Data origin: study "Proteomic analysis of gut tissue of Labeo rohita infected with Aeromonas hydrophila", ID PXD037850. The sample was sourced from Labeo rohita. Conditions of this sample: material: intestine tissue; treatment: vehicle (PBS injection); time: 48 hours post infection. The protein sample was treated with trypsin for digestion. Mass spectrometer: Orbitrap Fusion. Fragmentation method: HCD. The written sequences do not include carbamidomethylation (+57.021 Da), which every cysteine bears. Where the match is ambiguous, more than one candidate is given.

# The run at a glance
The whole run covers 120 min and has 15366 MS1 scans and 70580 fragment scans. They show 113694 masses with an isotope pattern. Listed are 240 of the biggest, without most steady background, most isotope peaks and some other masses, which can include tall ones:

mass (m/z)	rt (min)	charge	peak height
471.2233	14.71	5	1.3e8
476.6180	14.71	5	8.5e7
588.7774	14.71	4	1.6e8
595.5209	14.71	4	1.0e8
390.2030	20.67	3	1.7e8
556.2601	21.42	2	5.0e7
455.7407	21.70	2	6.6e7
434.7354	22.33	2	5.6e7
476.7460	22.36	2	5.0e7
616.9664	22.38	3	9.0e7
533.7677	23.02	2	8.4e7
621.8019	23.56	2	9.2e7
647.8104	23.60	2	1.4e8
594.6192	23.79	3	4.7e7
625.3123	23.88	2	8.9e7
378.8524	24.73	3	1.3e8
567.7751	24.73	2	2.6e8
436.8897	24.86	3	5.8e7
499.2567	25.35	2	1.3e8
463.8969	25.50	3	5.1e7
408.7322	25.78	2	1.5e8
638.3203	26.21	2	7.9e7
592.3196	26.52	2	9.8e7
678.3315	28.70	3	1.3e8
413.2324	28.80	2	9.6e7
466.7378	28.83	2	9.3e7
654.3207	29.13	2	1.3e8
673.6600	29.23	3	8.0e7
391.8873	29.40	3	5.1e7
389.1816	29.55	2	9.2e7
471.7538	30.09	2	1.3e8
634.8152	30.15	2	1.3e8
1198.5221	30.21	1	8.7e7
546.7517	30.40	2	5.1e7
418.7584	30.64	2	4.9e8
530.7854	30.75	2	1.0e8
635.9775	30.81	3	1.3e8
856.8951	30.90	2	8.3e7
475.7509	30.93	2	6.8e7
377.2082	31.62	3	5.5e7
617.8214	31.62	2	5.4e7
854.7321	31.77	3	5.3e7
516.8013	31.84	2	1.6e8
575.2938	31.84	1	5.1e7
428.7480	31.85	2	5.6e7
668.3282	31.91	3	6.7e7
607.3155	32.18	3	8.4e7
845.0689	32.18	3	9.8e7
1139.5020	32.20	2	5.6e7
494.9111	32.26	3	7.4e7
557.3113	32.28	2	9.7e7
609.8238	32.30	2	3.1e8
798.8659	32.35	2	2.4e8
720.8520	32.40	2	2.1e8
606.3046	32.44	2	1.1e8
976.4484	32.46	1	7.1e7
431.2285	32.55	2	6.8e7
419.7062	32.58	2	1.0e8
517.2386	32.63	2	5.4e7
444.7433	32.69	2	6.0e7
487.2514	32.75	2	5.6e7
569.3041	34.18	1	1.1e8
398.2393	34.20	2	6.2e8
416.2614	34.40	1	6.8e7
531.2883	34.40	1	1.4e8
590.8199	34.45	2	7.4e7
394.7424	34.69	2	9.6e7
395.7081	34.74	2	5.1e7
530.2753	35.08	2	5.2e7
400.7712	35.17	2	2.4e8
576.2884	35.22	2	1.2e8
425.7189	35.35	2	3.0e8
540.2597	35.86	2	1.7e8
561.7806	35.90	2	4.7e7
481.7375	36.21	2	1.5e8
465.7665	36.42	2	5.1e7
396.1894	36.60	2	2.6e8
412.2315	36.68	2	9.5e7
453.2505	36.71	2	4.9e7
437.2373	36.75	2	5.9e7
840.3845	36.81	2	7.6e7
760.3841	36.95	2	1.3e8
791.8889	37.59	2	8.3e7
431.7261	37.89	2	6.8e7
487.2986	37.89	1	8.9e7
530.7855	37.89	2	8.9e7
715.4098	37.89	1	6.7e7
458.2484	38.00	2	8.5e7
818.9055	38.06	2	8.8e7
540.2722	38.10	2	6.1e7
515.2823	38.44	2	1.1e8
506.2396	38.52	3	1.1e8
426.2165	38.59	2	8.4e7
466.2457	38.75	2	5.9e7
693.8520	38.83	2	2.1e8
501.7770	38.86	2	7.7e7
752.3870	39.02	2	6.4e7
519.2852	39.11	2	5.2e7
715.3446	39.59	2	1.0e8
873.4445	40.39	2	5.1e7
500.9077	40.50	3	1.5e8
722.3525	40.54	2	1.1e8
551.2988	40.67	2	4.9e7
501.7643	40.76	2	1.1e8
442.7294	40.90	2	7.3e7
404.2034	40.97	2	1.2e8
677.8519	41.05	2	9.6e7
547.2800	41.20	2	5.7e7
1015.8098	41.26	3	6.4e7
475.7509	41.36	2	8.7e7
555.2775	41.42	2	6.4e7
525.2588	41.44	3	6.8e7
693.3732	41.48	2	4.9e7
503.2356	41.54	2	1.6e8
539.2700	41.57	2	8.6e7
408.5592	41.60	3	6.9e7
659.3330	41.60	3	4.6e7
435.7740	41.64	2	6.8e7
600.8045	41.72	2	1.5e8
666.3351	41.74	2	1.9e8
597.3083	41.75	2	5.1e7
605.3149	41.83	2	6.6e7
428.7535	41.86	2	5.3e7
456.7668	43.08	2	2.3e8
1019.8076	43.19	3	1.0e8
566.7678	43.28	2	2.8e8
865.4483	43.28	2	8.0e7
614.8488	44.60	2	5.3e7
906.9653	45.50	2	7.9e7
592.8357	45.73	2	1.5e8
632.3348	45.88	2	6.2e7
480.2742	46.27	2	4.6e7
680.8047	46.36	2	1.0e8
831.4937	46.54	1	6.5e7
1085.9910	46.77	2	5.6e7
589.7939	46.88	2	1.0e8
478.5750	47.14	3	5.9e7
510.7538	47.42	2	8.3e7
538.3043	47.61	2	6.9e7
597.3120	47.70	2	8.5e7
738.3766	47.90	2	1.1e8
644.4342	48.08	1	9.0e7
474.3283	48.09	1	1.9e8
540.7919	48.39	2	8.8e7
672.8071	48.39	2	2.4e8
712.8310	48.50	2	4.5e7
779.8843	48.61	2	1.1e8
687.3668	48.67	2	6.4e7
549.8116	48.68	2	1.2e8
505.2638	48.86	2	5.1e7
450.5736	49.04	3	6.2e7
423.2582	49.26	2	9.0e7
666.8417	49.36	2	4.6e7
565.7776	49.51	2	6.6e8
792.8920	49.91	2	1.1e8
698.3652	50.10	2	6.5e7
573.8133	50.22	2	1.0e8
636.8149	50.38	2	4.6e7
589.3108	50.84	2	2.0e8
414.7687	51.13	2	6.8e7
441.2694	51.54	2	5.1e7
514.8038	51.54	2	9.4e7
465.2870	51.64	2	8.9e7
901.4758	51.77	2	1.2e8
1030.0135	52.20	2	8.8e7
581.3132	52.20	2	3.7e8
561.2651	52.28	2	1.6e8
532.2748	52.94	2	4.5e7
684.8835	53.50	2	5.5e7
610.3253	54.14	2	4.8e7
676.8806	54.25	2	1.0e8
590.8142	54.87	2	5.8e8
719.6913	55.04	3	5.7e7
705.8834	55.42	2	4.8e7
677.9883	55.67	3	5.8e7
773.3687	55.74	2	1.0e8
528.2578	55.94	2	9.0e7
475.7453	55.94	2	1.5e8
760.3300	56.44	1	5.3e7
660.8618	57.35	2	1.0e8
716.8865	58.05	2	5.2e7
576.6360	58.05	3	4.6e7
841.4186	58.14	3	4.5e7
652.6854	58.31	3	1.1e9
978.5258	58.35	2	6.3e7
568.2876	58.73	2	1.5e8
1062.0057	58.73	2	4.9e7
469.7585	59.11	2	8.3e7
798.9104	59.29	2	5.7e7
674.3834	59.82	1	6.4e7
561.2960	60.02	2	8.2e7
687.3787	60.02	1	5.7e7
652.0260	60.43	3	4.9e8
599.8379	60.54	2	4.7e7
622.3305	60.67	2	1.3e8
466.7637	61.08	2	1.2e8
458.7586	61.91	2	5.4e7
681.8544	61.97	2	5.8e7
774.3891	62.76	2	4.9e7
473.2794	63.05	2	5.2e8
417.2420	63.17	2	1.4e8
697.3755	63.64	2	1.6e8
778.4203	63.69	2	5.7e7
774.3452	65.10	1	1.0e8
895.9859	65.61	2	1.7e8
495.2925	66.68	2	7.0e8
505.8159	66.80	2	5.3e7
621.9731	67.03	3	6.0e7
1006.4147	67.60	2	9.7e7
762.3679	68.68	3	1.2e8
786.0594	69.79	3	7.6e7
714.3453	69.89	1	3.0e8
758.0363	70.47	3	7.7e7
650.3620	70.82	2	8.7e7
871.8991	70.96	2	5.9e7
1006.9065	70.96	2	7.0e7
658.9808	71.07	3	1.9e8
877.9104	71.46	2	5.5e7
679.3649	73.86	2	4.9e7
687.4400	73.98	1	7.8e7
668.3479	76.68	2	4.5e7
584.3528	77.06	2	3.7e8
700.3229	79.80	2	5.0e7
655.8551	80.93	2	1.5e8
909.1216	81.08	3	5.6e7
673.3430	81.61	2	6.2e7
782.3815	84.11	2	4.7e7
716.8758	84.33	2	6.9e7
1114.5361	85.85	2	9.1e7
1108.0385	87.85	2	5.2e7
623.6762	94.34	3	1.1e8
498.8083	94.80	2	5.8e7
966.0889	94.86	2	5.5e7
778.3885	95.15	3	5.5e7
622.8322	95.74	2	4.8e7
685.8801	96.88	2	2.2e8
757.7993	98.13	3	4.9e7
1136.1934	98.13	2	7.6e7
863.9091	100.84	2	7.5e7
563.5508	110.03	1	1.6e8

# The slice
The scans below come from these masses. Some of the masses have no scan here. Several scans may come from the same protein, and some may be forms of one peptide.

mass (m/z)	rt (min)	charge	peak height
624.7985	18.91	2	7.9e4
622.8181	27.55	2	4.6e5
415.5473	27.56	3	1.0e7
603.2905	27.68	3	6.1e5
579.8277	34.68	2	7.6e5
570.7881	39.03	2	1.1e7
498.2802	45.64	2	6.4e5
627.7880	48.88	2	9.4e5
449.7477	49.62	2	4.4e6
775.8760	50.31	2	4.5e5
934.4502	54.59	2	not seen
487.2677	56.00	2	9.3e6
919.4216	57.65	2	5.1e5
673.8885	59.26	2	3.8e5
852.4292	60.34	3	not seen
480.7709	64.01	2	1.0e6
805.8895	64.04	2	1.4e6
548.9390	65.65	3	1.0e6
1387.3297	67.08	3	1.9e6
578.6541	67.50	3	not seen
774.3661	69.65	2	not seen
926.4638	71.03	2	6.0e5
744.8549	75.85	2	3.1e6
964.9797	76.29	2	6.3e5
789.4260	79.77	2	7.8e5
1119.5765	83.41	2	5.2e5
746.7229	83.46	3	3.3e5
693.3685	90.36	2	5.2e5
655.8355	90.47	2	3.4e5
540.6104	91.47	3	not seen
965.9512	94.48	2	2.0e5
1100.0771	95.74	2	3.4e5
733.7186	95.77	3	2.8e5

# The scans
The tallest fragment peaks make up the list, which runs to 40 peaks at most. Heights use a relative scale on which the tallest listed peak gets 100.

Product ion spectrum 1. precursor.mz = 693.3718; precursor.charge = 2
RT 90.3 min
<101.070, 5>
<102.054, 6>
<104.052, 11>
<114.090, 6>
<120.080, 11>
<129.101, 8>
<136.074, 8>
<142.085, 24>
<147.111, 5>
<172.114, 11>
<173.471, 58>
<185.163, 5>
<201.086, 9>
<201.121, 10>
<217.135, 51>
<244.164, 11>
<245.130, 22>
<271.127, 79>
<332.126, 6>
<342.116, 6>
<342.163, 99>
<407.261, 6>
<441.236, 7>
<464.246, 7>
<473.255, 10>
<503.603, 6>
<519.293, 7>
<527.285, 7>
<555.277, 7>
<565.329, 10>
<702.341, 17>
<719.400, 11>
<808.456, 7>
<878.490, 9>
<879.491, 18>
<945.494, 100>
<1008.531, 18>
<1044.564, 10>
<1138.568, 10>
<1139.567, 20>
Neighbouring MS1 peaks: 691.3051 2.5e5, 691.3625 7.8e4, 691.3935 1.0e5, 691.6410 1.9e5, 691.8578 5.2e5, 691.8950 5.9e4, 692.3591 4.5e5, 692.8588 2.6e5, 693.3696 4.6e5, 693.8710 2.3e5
First choice: (+42.01)-VEAVPESIQFPK
Reliability: very high
Not ruled out: none close
Protein: isoleucine--tRNA ligase (ROHU_016585, A0A498NJ41)
Peak annotations: 101.07 = Q immonium, 102.05 = E immonium, 114.09 = a1, 120.08 = F immonium, 129.10 = y1-H2O, 142.09 = b1, 147.11 = y1, 201.09 = internal-EA, 201.12 = internal-SI, 244.16 = y2, 271.13 = b2, 342.16 = b3, 441.24 = b4, 464.25 = y8-H2O++, 473.26 = y8++, 519.29 = y4, 702.34 = internal-PESIQF, 719.40 = y6, 945.49 = y8, 1044.56 = y9
Another precursor seems to contribute: MLMEAELGTFLK, 2+, precursor 691.86. Ions: 245.13 = b2, 407.26 = y3, 565.33 = y5, 878.49 = y8, 1138.57 = y10

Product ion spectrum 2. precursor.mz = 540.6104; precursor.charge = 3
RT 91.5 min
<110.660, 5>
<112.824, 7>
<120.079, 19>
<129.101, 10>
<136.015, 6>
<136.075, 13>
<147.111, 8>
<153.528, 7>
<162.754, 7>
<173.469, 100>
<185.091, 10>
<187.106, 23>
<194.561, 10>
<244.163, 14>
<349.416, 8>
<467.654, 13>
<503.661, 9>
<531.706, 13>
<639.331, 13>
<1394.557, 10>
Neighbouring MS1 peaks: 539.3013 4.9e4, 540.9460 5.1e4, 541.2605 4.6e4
First choice: not identified

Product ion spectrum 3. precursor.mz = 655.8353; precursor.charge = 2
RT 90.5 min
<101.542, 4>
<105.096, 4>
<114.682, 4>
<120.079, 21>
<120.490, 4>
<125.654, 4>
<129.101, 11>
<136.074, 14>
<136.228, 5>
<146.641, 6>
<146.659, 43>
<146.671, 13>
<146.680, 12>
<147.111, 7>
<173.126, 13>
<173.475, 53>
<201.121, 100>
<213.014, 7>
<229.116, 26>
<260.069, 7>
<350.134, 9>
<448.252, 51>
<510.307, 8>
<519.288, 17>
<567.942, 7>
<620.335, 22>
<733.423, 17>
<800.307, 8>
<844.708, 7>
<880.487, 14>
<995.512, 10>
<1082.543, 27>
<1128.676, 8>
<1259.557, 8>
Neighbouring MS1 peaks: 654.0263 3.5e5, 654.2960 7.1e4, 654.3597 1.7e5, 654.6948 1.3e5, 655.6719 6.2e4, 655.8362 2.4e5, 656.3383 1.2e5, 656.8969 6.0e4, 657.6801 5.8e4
First choice: DISDFITAPGFK
Reliability: very high
Not ruled out: none close
Protein: Inter-alpha-trypsin inhibitor heavy chain H3 (H4Q32_023225, A0ABQ8M8F2)
Peak annotations: 120.08 = F immonium, 129.10 = y1-H2O, 147.11 = y1, 201.12 = a2, 229.12 = b2, 350.13 = internal-SDF, 448.25 = y4, 519.29 = y5, 620.34 = y6, 733.42 = y7, 880.49 = y8, 995.51 = y9, 1082.54 = y10

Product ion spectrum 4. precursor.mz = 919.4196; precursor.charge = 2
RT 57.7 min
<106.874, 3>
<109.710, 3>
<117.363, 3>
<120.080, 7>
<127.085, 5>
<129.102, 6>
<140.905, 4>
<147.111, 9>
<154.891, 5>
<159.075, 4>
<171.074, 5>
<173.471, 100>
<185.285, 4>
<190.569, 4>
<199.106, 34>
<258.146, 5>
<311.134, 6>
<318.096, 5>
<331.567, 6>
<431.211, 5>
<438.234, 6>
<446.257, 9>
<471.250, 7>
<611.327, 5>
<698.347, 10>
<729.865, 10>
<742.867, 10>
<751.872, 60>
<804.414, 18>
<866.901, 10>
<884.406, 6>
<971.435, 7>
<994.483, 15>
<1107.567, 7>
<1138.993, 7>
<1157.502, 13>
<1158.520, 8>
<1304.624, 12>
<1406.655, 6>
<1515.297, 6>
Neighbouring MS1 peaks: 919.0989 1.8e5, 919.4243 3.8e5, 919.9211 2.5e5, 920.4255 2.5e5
First choice: no confident match

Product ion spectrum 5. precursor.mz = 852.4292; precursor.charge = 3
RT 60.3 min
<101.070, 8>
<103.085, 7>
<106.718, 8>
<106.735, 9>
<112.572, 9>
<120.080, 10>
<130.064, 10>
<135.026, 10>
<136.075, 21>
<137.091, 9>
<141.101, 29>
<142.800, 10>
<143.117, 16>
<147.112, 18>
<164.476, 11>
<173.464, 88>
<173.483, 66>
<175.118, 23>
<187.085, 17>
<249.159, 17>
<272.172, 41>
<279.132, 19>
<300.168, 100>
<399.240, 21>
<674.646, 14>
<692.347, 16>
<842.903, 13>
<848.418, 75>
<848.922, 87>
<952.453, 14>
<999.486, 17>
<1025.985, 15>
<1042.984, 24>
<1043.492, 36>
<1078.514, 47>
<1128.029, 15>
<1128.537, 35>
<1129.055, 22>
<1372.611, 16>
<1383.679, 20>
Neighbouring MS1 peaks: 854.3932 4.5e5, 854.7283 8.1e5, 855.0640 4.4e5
First choice: LWVASSSQPGSAPVHQTDYSPIAR as its M+1 isotope
Reliability: high
Not ruled out: none close
Protein: Uncharacterized protein (ROHU_029444, A0A498LYM3)
Peak annotations: 101.07 = Q immonium, 136.08 = Y immonium, 175.12 = y1, 272.17 = a2, 300.17 = b2, 399.24 = b3, 692.35 = y12++, 848.42 = y16++, 848.92 = y16++ M+1, 999.49 = y19++, 1042.98 = y20++, 1043.49 = y20++ M+1, 1078.51 = y21++, 1383.68 = y12

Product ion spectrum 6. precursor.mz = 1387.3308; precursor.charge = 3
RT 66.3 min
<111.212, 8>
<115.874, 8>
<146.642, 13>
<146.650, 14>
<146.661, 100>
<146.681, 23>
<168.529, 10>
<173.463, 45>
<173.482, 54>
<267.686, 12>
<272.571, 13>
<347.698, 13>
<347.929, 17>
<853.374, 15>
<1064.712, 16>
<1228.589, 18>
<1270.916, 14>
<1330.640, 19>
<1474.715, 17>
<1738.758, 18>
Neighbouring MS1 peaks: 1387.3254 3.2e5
First choice: not identified

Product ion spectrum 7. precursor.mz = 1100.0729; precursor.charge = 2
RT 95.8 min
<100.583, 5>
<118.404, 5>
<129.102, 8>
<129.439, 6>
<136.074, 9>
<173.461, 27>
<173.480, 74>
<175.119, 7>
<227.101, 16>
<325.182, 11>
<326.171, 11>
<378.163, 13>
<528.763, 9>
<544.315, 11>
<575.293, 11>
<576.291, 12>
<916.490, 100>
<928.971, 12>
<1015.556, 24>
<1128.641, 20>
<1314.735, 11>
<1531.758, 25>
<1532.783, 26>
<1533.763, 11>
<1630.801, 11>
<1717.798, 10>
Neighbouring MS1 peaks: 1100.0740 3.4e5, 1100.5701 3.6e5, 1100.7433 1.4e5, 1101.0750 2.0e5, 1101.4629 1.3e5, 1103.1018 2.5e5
First choice: IASAPEVGCWLVPFQAVAQR
Reliability: high
Not ruled out: none close
Protein: Inter-alpha-trypsin inhibitor heavy chain H3 (H4Q32_023225, A0ABQ8M8F2)
Peak annotations: 175.12 = y1, 227.10 = internal-PE, 325.18 = b4-H2O, 544.32 = y5, 916.49 = y8, 928.97 = y16++, 1015.56 = y9, 1128.64 = y10, 1314.74 = y11, 1531.76 = y13

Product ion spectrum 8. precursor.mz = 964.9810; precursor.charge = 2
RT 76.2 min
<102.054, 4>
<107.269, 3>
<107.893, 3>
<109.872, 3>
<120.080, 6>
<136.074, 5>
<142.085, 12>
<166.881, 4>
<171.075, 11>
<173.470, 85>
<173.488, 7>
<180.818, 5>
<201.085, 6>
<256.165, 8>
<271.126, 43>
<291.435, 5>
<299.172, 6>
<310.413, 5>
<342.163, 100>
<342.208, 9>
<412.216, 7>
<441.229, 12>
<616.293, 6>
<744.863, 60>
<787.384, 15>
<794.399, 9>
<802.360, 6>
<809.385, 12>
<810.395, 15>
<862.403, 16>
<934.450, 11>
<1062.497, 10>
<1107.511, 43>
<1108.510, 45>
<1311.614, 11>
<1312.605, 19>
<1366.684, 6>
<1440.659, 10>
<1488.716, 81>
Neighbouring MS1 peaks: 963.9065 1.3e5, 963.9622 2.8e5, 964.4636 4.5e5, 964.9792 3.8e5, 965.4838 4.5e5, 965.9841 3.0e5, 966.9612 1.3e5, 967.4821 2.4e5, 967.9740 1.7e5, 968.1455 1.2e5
Compared with scan 1, this peptide measures about 543.22 Da heavier. Recurring here: that scan's b1, b2, b3 and b4. Moved by the same mass, divided by the ion's charge: scan 1's y2 to 787.38 (y6 here), y4 to 1062.50 (y8 here), y8 to 1488.72 (y12 here), y8++ to 744.86 (y12++ here).
First choice: (+42.01)-VEAVPESIQFPKEEER
Reliability: high
Not ruled out: none close
Protein: isoleucine--tRNA ligase (ROHU_016585, A0A498NJ41)
Peak annotations: 102.05 = E immonium, 120.08 = F immonium, 142.09 = b1, 201.09 = internal-EA, 271.13 = b2, 342.16 = b3, 441.23 = b4, 744.86 = y12++, 787.38 = y6, 794.40 = y13++, 934.45 = y7, 1062.50 = y8, 1488.72 = y12

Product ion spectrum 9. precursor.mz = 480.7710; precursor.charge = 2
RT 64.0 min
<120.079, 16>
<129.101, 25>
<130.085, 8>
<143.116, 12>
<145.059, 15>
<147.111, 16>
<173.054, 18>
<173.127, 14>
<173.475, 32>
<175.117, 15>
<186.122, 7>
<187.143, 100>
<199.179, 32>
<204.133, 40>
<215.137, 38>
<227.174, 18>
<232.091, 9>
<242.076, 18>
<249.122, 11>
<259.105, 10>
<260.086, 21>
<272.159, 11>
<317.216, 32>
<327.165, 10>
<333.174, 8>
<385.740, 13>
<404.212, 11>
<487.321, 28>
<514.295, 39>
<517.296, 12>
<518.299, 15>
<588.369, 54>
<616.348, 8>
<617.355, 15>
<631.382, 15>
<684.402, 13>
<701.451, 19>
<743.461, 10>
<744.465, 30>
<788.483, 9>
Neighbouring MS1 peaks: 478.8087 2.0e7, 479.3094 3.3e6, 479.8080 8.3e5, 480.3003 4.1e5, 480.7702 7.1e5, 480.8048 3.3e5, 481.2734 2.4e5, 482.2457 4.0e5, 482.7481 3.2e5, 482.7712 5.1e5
First choice: DGSLTGILGK
Reliability: very high
Not ruled out: none close
Protein: Inter-alpha-trypsin inhibitor heavy chain H3 (H4Q32_023225, A0ABQ8M8F2)
Peak annotations: 129.10 = y1-H2O, 130.09 = y1-NH3, 145.06 = a2, 147.11 = y1, 173.05 = b2, 186.12 = y2-H2O, 204.13 = y2, 232.09 = a3, 242.08 = b3-H2O, 260.09 = b3, 272.16 = internal-LTG, 317.22 = y3, 385.74 = y8-H2O++, 487.32 = y5, 588.37 = y6, 701.45 = y7, 788.48 = y8
Another precursor seems to contribute: TLLILAEGK, 2+, precursor 479.30. Ions: 215.14 = b2, 333.17 = y3, 404.21 = y4, 517.30 = y5, 743.46 = y7

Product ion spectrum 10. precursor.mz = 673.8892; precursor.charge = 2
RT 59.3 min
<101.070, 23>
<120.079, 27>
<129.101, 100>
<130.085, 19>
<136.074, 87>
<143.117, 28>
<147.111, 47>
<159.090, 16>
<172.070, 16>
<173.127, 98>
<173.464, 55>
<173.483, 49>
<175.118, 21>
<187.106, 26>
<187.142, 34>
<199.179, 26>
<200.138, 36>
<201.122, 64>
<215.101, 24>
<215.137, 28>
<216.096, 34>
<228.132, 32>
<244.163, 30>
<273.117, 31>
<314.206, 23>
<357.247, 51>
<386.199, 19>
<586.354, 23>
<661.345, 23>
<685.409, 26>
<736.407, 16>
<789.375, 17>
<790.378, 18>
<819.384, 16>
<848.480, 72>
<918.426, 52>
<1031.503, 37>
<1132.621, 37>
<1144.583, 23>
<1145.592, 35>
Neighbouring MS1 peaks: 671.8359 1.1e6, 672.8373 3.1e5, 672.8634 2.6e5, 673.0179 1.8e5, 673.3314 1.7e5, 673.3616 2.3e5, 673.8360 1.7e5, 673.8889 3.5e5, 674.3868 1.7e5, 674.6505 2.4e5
First choice: LTGNLYVTQPLK
Reliability: high
Not ruled out: none close
Protein: Cadherin-1 (H4Q32_001085, A0ABQ8MHA8)
Peak annotations: 101.07 = Q immonium, 129.10 = y1-H2O, 130.09 = y1-NH3, 136.07 = Y immonium, 147.11 = y1, 187.14 = a2, 215.14 = b2, 244.16 = a3, 273.12 = internal-TGN, 357.25 = y3, 386.20 = b4, 586.35 = y5, 848.48 = y7, 1132.62 = y10
Another precursor seems to contribute: TVIIEQSWGSPK, 2+, precursor 672.86. Ions: 201.12 = b2, 314.21 = b3, 918.43 = y8, 1031.50 = y9, 1144.58 = y10

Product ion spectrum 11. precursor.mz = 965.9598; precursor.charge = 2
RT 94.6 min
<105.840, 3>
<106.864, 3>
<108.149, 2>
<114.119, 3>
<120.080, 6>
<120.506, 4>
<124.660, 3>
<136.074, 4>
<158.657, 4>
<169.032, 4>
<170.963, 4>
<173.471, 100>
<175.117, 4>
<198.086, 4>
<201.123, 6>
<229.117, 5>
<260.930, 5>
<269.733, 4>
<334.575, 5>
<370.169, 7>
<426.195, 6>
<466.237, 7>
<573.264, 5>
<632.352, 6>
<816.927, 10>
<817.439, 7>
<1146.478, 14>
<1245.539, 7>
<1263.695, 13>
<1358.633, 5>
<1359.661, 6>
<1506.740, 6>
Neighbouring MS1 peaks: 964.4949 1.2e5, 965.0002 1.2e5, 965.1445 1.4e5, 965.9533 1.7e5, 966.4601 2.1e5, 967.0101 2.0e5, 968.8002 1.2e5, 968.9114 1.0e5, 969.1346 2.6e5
First choice: no reliable match

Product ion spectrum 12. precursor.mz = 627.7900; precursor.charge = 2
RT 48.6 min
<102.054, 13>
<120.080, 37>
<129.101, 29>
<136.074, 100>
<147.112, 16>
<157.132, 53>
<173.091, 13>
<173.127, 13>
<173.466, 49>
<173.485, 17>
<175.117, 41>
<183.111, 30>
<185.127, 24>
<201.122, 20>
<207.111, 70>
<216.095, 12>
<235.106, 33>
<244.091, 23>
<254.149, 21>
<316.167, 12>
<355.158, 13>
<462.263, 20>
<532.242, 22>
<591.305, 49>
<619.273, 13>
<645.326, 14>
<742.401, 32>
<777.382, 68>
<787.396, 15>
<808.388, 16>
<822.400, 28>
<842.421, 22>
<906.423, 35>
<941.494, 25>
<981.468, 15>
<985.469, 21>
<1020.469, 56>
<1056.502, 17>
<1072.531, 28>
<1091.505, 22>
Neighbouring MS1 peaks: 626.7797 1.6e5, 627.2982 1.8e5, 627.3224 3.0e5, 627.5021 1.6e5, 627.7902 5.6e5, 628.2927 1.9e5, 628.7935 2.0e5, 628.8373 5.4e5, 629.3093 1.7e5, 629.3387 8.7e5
First choice: YANEWETSVR
Reliability: very high
Not ruled out: none close
Protein: isoleucine--tRNA ligase (ROHU_016585, A0A498NJ41)
Peak annotations: 102.05 = E immonium, 136.07 = Y immonium, 175.12 = y1, 207.11 = a2, 216.10 = internal-NE-CO, 235.11 = b2, 244.09 = internal-NE, 462.26 = y4, 591.31 = y5, 619.27 = precursor-NH3++, 777.38 = y6, 906.42 = y7, 1020.47 = y8, 1091.51 = y9

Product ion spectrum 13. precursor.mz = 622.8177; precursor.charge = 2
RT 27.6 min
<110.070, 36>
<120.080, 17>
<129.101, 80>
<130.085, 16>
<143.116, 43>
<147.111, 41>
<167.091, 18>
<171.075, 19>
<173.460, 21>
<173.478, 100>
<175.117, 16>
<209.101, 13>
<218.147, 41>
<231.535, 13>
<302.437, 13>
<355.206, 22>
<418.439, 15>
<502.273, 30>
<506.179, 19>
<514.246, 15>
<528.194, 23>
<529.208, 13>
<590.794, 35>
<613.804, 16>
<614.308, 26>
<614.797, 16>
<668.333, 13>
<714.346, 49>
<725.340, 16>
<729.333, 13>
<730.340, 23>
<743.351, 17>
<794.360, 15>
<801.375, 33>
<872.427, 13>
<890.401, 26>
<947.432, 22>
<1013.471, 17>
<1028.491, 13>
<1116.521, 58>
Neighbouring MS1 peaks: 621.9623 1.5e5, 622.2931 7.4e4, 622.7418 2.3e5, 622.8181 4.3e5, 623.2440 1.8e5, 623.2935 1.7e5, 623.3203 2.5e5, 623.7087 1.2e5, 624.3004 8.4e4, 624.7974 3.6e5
First choice: KSDLSPDFHAK
Reliability: very high
Not ruled out: none close
Protein: Cytochrome c oxidase subunit 7B, mitochondrial (H4Q32_019106, A0ABQ8LK94)
Peak annotations: 110.07 = H immonium, 120.08 = F immonium, 129.10 = y1-H2O, 130.09 = y1-NH3, 147.11 = y1, 209.10 = internal-HA, 218.15 = y2, 355.21 = y3, 502.27 = y4, 514.25 = b9++, 613.80 = precursor-H2O++, 714.35 = y6, 725.34 = b7-H2O, 743.35 = b7, 801.38 = y7, 1116.52 = y10

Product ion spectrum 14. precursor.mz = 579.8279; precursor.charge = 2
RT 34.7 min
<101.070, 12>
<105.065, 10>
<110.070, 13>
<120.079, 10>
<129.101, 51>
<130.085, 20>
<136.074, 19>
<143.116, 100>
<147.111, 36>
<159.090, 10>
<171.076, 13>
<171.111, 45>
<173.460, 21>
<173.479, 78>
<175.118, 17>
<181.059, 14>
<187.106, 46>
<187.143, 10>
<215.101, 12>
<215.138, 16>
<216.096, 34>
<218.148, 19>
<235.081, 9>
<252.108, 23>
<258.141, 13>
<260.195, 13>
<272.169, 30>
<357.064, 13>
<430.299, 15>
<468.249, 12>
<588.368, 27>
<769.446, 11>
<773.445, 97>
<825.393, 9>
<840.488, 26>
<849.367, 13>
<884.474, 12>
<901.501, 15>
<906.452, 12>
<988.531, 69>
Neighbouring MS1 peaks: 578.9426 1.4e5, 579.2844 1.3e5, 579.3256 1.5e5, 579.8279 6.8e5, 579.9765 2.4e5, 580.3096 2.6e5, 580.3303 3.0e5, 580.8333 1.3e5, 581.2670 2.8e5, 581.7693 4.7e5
First choice: AVSQGQSAGLIK
Reliability: very high
Not ruled out: none close
Protein: Inter-alpha-trypsin inhibitor heavy chain H3 (H4Q32_023225, A0ABQ8M8F2)
Peak annotations: 101.07 = Q immonium, 129.10 = y1-H2O, 130.09 = y1-NH3, 143.12 = a2, 147.11 = y1, 171.11 = b2, 187.11 = internal-VS, 216.10 = internal-SQ, 258.14 = b3, 260.20 = y2, 430.30 = y4, 588.37 = y6, 773.45 = y8, 884.47 = y9-NH3, 901.50 = y9, 988.53 = y10

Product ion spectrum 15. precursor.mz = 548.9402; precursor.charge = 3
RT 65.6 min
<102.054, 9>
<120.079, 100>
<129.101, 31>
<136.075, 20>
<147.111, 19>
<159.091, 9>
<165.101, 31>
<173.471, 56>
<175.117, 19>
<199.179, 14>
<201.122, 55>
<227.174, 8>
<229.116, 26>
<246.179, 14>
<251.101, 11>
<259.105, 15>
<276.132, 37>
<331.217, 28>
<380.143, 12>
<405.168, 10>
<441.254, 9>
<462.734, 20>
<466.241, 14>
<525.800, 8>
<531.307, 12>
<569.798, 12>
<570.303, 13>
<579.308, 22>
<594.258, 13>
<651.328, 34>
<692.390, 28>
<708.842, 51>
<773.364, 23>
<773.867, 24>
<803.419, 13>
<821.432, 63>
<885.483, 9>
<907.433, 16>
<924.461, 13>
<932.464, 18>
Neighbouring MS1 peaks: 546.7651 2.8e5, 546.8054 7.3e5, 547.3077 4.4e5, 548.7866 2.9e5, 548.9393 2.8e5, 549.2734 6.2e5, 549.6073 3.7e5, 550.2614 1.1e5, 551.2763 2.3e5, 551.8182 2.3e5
First choice: VEDYTLPAYFDRR
Reliability: very high
Not ruled out: none close
Protein: Cytochrome c oxidase subunit 4 (ROHU_011334, A0A498LTU8)
Peak annotations: 102.05 = E immonium, 120.08 = F immonium, 136.08 = Y immonium, 175.12 = y1, 201.12 = a2, 229.12 = b2, 331.22 = y2, 380.14 = internal-DYT, 462.73 = y7++, 569.80 = y9++, 570.30 = y9++ M+1, 651.33 = y10++, 708.84 = y11++, 773.36 = y12++, 773.87 = y12++ M+1, 907.43 = y7-NH3, 924.46 = y7

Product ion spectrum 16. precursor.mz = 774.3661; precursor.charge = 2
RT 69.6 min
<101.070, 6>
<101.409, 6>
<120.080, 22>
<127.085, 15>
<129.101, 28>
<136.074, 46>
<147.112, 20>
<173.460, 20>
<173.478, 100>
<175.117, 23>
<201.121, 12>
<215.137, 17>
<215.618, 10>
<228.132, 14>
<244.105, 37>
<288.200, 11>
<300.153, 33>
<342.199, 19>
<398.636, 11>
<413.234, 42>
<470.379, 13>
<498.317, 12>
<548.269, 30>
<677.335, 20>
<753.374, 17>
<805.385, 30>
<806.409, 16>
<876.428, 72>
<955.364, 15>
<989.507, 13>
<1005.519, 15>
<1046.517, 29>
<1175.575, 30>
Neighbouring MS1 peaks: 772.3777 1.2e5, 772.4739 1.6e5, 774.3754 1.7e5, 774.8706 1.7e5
First choice: GWEEGIAQMSVGQR
Reliability: very high
Not ruled out: none close
Protein: peptidylprolyl isomerase (ROHU_030200, A0A498LWN3)
Peak annotations: 101.07 = Q immonium, 175.12 = y1, 244.11 = b2, 300.15 = internal-EGI, 677.34 = y6, 805.39 = y7, 876.43 = y8, 989.51 = y9, 1046.52 = y10, 1175.58 = y11

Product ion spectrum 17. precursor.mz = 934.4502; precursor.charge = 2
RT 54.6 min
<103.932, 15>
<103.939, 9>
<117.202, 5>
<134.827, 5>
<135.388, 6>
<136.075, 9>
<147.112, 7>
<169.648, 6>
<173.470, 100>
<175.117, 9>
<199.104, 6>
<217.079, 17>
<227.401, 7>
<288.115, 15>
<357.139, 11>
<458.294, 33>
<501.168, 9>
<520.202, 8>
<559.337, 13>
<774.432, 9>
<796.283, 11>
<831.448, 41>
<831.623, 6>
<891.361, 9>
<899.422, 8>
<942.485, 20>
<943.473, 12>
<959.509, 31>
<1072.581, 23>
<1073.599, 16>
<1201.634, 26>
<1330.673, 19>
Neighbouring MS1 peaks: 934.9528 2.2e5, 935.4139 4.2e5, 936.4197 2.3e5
First choice: TDASYEEIQGSQTPTLK
Reliability: very high
Not ruled out: none close
Protein: Inter-alpha-trypsin inhibitor heavy chain H3 (H4Q32_023225, A0ABQ8M8F2)
Peak annotations: 136.08 = Y immonium, 147.11 = y1, 199.10 = internal-TP, 217.08 = b2, 288.12 = b3, 357.14 = b4-H2O, 458.29 = y4, 520.20 = b5-H2O, 559.34 = y5, 774.43 = y7, 796.28 = b7, 831.45 = y8, 891.36 = b8-H2O, 942.49 = y9-NH3, 959.51 = y9, 1072.58 = y10, 1201.63 = y11, 1330.67 = y12

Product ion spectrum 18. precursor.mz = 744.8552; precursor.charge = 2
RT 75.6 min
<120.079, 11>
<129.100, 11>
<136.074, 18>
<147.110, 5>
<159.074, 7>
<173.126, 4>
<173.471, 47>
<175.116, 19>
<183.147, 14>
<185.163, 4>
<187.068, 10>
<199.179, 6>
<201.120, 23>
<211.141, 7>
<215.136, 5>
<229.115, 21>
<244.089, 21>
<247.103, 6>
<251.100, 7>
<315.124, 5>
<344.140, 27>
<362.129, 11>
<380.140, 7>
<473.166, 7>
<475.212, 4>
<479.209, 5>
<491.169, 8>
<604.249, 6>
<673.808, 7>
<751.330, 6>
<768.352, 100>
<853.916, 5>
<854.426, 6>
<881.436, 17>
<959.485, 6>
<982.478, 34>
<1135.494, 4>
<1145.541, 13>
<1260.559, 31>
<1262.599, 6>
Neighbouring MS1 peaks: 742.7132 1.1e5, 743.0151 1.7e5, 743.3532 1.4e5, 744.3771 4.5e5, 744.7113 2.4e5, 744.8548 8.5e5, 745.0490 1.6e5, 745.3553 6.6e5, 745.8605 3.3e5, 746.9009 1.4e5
Against scan 15, this peptide measures about 156.10 Da lighter. The peaks in common include scan 15's b2 and y1. Moved by the same mass: that scan's y7 to 768.35 (y6 here).
First choice: VEDYTLPAYFDR
Reliability: high
Not ruled out: none close
Protein: Cytochrome c oxidase subunit 4 (ROHU_011334, A0A498LTU8)
Peak annotations: 120.08 = F immonium, 136.07 = Y immonium, 175.12 = y1, 201.12 = a2, 229.12 = b2, 344.14 = b3, 362.13 = internal-DYT-H2O, 380.14 = internal-DYT, 751.33 = y6-NH3, 768.35 = y6, 881.44 = y7, 982.48 = y8, 1145.54 = y9, 1260.56 = y10

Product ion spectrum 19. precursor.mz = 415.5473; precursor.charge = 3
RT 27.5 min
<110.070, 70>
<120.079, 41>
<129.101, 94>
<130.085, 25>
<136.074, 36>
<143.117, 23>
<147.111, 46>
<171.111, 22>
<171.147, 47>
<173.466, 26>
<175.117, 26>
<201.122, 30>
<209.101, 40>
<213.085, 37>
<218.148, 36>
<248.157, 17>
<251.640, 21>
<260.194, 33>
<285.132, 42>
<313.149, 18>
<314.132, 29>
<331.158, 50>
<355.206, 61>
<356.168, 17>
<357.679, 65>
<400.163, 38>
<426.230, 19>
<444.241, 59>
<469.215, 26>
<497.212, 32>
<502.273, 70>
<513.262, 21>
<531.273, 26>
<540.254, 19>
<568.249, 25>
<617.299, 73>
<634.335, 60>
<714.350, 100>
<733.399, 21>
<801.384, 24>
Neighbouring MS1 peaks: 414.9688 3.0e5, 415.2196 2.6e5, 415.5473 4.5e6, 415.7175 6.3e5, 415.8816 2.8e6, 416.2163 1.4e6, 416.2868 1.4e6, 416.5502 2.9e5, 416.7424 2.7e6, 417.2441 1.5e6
The same neutral mass as scan 13, at another charge and at about the same time. Shared peaks include scan 13's y1, y2, y3, y4, y6 and y7.
First choice: KSDLSPDFHAK
Reliability: very high
Not ruled out: none close
Protein: Cytochrome c oxidase subunit 7B, mitochondrial (H4Q32_019106, A0ABQ8LK94)
Peak annotations: 110.07 = H immonium, 120.08 = F immonium, 129.10 = y1-H2O, 130.09 = y1-NH3, 147.11 = y1, 201.12 = y2-NH3, 209.10 = internal-HA, 213.09 = internal-PD, 218.15 = y2, 251.64 = y4++, 285.13 = internal-FH, 313.15 = b3-H2O, 314.13 = b3-NH3, 331.16 = b3, 355.21 = y3, 356.17 = internal-FHA, 357.68 = y6++, 426.23 = b4-H2O, 444.24 = b4, 497.21 = internal-PDFH, 502.27 = y4, 513.26 = b5-H2O, 531.27 = b5, 568.25 = internal-PDFHA, 617.30 = y5, 714.35 = y6, 801.38 = y7

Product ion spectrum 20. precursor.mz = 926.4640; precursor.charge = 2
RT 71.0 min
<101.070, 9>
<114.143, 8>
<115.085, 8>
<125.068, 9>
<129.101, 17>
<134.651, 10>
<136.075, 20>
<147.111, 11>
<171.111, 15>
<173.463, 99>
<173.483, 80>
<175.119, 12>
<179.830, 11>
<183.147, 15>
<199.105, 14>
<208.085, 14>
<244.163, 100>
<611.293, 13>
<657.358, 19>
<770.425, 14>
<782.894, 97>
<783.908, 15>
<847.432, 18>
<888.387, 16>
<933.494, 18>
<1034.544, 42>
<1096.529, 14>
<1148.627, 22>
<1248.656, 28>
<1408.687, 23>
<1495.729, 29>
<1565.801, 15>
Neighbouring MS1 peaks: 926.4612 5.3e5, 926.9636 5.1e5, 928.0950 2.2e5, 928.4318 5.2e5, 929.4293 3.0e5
First choice: TGPTSCTLTYLAQVDPK
Reliability: very high
Not ruled out: none close
Protein: START domain-containing protein 10 (ROHU_013763, A0A498MIP6)
Peak annotations: 101.07 = Q immonium, 129.10 = y1-H2O, 136.08 = Y immonium, 147.11 = y1, 244.16 = y2, 657.36 = y6, 770.43 = y7, 847.43 = y15++, 933.49 = y8, 1034.54 = y9, 1248.66 = y11, 1408.69 = y12, 1495.73 = y13

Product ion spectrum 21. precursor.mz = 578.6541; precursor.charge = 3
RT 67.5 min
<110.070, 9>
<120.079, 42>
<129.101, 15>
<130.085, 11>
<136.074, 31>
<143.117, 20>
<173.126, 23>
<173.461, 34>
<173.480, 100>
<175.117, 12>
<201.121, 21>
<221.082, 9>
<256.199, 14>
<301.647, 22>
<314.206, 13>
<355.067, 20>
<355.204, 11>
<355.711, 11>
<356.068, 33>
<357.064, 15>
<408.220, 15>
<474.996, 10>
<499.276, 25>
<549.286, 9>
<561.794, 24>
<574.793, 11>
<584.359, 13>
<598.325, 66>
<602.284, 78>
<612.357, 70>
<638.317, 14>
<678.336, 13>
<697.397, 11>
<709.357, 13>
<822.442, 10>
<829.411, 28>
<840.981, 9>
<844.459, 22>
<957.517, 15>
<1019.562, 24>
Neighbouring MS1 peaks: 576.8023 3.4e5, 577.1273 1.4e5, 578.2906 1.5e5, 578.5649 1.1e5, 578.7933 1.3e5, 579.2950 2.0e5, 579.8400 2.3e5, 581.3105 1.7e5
First choice: RGWVIPPVNIPENSR
Reliability: very high
Not ruled out: none close
Protein: Cadherin-1 (H4Q32_001085, A0ABQ8MHA8)
Peak annotations: 175.12 = y1, 301.65 = y5++, 355.20 = b6++, 408.22 = internal-PPVN, 499.28 = b4, 561.79 = y10++, 584.36 = a5, 602.28 = y5, 612.36 = b5, 829.41 = y7, 1019.56 = b9

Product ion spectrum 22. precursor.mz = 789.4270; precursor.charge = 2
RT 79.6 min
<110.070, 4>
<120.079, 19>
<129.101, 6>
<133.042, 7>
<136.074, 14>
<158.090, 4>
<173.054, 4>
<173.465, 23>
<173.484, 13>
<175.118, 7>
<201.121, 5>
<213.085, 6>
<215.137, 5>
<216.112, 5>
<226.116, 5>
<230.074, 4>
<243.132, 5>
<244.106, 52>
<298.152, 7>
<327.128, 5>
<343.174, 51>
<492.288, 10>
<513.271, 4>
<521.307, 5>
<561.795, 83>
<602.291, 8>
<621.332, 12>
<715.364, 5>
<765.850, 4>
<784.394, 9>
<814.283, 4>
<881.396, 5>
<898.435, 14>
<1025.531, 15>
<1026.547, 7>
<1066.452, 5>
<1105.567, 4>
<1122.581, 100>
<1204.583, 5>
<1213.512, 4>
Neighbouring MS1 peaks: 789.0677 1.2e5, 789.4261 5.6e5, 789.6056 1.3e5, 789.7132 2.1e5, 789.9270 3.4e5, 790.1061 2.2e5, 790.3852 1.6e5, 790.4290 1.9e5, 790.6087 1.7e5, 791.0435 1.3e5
Compared with scan 21, this peptide measures about 156.10 Da lighter. The peaks in common include scan 21's y1, y5 and y10++. Moved by the same mass: scan 21's b4 to 343.17 (b3 here).
First choice: GWVIPPVNIPENSR
Reliability: very high
Not ruled out: none close
Protein: Cadherin-1 (H4Q32_001085, A0ABQ8MHA8)
Peak annotations: 158.09 = y1-NH3, 175.12 = y1, 216.11 = a2, 244.11 = b2, 343.17 = b3, 513.27 = y9++, 521.31 = internal-PPVNI, 561.80 = y10++, 602.29 = y5, 715.36 = y6, 1025.53 = y9, 1122.58 = y10

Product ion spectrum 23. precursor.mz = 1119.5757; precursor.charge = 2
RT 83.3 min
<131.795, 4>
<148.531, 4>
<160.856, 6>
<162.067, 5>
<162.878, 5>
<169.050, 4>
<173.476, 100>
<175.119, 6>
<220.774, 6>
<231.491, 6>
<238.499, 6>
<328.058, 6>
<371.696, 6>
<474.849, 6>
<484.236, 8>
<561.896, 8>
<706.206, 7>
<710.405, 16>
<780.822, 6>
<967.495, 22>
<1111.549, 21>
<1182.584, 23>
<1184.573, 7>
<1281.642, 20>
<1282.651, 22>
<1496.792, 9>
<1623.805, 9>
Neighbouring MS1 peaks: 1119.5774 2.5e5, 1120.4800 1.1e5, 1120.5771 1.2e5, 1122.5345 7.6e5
First choice: IDLSSVEGGVVAGSPCPPEVIR
Reliability: high
Not ruled out: none close
Protein: Medium-chain acyl-CoA ligase ACSF2, mitochondrial (H4Q32_016500, A0ABQ8M772)
Peak annotations: 175.12 = y1, 967.50 = y8, 1111.55 = y10, 1182.58 = y11, 1281.64 = y12, 1282.65 = y12 M+1, 1623.81 = y16

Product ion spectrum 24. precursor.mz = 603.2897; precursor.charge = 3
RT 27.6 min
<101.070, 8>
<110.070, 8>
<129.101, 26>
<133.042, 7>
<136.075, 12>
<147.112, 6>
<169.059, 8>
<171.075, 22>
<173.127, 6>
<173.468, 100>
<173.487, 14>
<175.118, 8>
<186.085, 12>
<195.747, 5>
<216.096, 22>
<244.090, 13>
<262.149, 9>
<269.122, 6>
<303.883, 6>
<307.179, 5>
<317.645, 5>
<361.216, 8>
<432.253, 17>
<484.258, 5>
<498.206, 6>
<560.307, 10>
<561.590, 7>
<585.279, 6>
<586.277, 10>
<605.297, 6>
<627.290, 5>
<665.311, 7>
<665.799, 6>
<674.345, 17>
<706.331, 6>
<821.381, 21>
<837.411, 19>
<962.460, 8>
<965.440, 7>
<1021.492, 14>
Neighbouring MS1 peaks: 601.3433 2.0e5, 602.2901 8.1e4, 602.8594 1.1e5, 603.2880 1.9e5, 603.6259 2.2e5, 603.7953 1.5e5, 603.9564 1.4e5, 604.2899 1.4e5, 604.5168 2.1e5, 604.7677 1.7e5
First choice: EKEEAQQQYNQAVSR
Reliability: very high
Not ruled out: none close
Protein: Inter-alpha-trypsin inhibitor heavy chain H3 (H4Q32_023225, A0ABQ8M8F2)
Peak annotations: 101.07 = Q immonium, 136.08 = Y immonium, 175.12 = y1, 262.15 = y2, 361.22 = y3, 432.25 = y4, 498.21 = b4-H2O, 560.31 = y5, 674.35 = y6, 837.41 = y7

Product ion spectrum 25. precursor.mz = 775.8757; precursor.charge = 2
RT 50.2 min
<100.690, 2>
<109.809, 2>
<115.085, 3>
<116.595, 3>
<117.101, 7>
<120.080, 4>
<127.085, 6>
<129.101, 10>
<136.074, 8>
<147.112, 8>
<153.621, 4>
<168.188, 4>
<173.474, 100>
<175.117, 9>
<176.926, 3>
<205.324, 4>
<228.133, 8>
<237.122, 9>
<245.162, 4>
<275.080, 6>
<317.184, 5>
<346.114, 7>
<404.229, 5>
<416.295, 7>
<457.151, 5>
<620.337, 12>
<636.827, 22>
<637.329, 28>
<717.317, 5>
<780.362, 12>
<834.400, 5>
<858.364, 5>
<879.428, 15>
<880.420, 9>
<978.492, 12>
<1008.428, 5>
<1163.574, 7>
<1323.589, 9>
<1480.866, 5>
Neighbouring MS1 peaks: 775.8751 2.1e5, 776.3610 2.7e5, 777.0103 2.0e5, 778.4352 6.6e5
First choice: VQCNAVVCPTQFK
Reliability: very high
Not ruled out: none close
Protein: Medium-chain acyl-CoA ligase ACSF2, mitochondrial (H4Q32_016500, A0ABQ8M772)
Peak annotations: 120.08 = F immonium, 129.10 = y1-H2O, 147.11 = y1, 228.13 = b2, 346.11 = internal-CNA, 620.34 = y5, 717.32 = y12-H2O++, 780.36 = y6, 879.43 = y7, 978.49 = y8, 1163.57 = y10, 1323.59 = y11

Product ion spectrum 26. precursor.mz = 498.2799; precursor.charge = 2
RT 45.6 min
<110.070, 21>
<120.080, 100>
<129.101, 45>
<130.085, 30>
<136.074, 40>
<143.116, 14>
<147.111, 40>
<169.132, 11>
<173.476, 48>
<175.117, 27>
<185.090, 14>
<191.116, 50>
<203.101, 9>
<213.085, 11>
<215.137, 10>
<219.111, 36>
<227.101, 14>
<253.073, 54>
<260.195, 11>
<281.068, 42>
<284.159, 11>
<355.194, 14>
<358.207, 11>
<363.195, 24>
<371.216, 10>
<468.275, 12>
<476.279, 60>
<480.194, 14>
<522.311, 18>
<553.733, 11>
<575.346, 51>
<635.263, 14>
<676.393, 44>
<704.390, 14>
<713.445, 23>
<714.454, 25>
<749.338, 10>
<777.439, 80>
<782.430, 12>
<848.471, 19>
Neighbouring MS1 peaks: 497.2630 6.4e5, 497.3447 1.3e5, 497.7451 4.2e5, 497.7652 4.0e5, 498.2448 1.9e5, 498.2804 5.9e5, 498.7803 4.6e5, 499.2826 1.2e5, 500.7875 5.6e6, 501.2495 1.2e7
First choice: FATTVITSR
Reliability: very high
Not ruled out: none close
Protein: a variant or close relative of Inter-alpha-trypsin inhibitor heavy chain H3 (H4Q32_023225, A0ABQ8M8F2)
Peak annotations: 120.08 = F immonium, 175.12 = y1, 185.09 = internal-TT-H2O, 191.12 = a2, 203.10 = internal-TT, 215.14 = internal-IT, 219.11 = b2, 363.20 = y3, 476.28 = y4, 575.35 = y5, 676.39 = y6, 777.44 = y7, 848.47 = y8

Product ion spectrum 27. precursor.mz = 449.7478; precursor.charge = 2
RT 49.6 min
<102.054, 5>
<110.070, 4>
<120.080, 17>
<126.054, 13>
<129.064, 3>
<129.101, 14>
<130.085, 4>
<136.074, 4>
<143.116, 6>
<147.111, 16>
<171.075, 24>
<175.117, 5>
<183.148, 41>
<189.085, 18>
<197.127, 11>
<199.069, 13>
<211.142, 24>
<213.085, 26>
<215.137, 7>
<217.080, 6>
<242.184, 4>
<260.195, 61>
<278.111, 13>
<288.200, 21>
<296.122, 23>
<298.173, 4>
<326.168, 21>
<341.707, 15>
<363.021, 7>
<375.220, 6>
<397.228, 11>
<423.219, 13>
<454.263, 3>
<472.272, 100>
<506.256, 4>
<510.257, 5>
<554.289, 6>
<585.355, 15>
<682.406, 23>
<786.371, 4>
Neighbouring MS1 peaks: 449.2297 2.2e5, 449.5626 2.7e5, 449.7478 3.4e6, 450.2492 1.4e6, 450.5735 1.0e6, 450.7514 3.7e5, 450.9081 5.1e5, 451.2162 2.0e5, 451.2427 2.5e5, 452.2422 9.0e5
First choice: ESPLPDIK
Reliability: very high
Not ruled out: none close
Protein: Cytochrome c oxidase subunit 4 (ROHU_011334, A0A498LTU8)
Peak annotations: 102.05 = a1, 129.10 = y1-H2O, 130.09 = y1-NH3, 147.11 = y1, 183.15 = internal-PL-CO, 189.09 = a2, 199.07 = b2-H2O, 211.14 = internal-PL, 213.09 = internal-PD, 217.08 = b2, 242.18 = y2-H2O, 260.20 = y2, 296.12 = b3-H2O, 298.17 = internal-SPL, 326.17 = internal-LPD, 341.71 = y6++, 375.22 = y3, 423.22 = internal-PLPD, 454.26 = y4-H2O, 472.27 = y4, 506.26 = b5-H2O, 585.36 = y5, 682.41 = y6

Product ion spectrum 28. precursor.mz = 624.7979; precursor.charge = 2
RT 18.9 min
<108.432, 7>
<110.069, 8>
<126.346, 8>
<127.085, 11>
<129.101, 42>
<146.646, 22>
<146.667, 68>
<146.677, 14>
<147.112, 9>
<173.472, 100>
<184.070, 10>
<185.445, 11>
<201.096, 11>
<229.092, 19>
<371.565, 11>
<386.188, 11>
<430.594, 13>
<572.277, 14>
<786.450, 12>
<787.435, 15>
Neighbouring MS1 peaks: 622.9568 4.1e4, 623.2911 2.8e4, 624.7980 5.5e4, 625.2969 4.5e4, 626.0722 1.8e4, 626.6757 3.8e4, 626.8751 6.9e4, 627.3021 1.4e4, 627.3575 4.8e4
First choice: unknown

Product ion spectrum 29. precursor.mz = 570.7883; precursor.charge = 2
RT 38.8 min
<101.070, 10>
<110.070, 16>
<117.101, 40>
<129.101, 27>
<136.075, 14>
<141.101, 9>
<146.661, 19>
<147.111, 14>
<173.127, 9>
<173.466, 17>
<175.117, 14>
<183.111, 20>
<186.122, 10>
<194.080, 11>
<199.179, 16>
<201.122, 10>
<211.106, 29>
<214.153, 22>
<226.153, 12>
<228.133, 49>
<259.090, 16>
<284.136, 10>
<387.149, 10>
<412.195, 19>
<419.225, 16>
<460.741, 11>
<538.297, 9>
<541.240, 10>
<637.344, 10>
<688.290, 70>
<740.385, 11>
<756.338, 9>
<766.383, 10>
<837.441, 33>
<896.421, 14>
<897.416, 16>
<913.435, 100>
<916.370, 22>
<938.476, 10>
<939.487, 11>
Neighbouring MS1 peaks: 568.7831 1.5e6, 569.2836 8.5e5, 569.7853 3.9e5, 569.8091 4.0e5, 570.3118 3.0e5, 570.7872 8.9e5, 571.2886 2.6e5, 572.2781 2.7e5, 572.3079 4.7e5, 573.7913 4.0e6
First choice: VQPKPWQEE
Reliability: very low
Not ruled out: none close
Protein: Cytochrome c oxidase subunit 7B, mitochondrial (H4Q32_019106, A0ABQ8LK94), if the peptide is right
Peak annotations: 101.07 = Q immonium, 211.11 = b2-NH3, 228.13 = b2, 259.09 = y2-H2O, 387.15 = y3-H2O, 412.20 = internal-PWQ, 541.24 = internal-PWQE, 637.34 = internal-PKPWQ, 688.29 = y5, 766.38 = internal-PKPWQE, 896.42 = y7-NH3, 897.42 = y7-NH3 M+1, 913.44 = y7

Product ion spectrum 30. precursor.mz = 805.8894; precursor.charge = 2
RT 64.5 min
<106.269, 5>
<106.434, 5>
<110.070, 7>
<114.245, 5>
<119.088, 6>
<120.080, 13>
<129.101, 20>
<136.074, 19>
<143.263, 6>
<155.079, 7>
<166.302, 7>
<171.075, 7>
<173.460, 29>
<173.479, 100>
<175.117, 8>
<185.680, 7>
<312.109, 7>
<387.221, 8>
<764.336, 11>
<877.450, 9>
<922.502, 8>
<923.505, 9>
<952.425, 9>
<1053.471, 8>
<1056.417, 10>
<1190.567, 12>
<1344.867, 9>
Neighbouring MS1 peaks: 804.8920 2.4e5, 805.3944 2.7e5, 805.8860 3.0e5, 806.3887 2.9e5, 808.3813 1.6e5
First choice: none found

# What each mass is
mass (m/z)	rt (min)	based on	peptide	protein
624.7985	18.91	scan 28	not assigned	-
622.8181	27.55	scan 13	KSDLSPDFHAK	Cytochrome c oxidase subunit 7B, mitochondrial (A0ABQ8LK94)
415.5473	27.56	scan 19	KSDLSPDFHAK	Cytochrome c oxidase subunit 7B, mitochondrial (A0ABQ8LK94)
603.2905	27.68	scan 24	EKEEAQQQYNQAVSR	Inter-alpha-trypsin inhibitor heavy chain H3 (A0ABQ8M8F2)
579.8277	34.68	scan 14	AVSQGQSAGLIK	Inter-alpha-trypsin inhibitor heavy chain H3 (A0ABQ8M8F2)
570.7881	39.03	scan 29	VQPKPWQEE (only a guess)	Cytochrome c oxidase subunit 7B, mitochondrial (A0ABQ8LK94), if the peptide is right
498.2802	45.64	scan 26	FATTVITSR	a variant or close relative of Inter-alpha-trypsin inhibitor heavy chain H3 (A0ABQ8M8F2)
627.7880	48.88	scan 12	YANEWETSVR	isoleucine--tRNA ligase (A0A498NJ41)
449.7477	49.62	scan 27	ESPLPDIK	Cytochrome c oxidase subunit 4 (A0A498LTU8)
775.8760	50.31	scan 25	VQCNAVVCPTQFK	Medium-chain acyl-CoA ligase ACSF2, mitochondrial (A0ABQ8M772)
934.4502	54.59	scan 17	TDASYEEIQGSQTPTLK	Inter-alpha-trypsin inhibitor heavy chain H3 (A0ABQ8M8F2)
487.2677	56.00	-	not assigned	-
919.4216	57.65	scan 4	not assigned	-
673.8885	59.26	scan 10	LTGNLYVTQPLK	Cadherin-1 (A0ABQ8MHA8)
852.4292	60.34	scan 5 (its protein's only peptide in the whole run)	LWVASSSQPGSAPVHQTDYSPIAR as its M+1 isotope	Uncharacterized protein (A0A498LYM3) (rests on one peptide)
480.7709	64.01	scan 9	DGSLTGILGK	Inter-alpha-trypsin inhibitor heavy chain H3 (A0ABQ8M8F2)
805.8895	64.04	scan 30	not assigned	-
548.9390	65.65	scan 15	VEDYTLPAYFDRR	Cytochrome c oxidase subunit 4 (A0A498LTU8)
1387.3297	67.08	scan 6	not assigned	-
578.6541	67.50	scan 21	RGWVIPPVNIPENSR	Cadherin-1 (A0ABQ8MHA8)
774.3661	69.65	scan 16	GWEEGIAQMSVGQR	peptidylprolyl isomerase (A0A498LWN3)
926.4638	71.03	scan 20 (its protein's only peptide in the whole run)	TGPTSCTLTYLAQVDPK	START domain-containing protein 10 (A0A498MIP6) (rests on one peptide)
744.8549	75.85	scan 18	VEDYTLPAYFDR	Cytochrome c oxidase subunit 4 (A0A498LTU8)
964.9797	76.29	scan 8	(+42.01)-VEAVPESIQFPKEEER	isoleucine--tRNA ligase (A0A498NJ41)
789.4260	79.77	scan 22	GWVIPPVNIPENSR	Cadherin-1 (A0ABQ8MHA8)
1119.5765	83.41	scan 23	IDLSSVEGGVVAGSPCPPEVIR	Medium-chain acyl-CoA ligase ACSF2, mitochondrial (A0ABQ8M772)
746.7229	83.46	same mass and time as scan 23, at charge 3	IDLSSVEGGVVAGSPCPPEVIR	Medium-chain acyl-CoA ligase ACSF2, mitochondrial (A0ABQ8M772)
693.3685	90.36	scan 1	(+42.01)-VEAVPESIQFPK	isoleucine--tRNA ligase (A0A498NJ41)
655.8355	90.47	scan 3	DISDFITAPGFK	Inter-alpha-trypsin inhibitor heavy chain H3 (A0ABQ8M8F2)
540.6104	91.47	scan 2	not assigned	-
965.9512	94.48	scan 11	not assigned	-
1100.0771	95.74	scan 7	IASAPEVGCWLVPFQAVAQR	Inter-alpha-trypsin inhibitor heavy chain H3 (A0ABQ8M8F2)
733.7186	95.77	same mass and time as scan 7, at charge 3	IASAPEVGCWLVPFQAVAQR	Inter-alpha-trypsin inhibitor heavy chain H3 (A0ABQ8M8F2)

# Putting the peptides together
- Scans 1, 8 and 12: 3 peptides of isoleucine--tRNA ligase (ROHU_016585, A0A498NJ41). These scans cover residues 2-17 and 127-136 of its 875 residues.
- Scans 3, 7, 9, 14, 17, 24 and 26: 7 peptides of Inter-alpha-trypsin inhibitor heavy chain H3 (H4Q32_023225, A0ABQ8M8F2) or of its close relatives.
- Scans 10, 21 and 22: 3 peptides of Cadherin-1 (H4Q32_001085, A0ABQ8MHA8). These scans cover residues 82-96 and 138-149 of its 432 residues.
- Scans 15, 18 and 27: 3 peptides of Cytochrome c oxidase subunit 4 (ROHU_011334, A0A498LTU8). These scans cover residues 30-50 of its 169 residues.
- Scans 23 and 25: 2 peptides of Medium-chain acyl-CoA ligase ACSF2, mitochondrial (H4Q32_016500, A0ABQ8M772). These scans cover residues 164-176 and 363-384 of its 402 residues.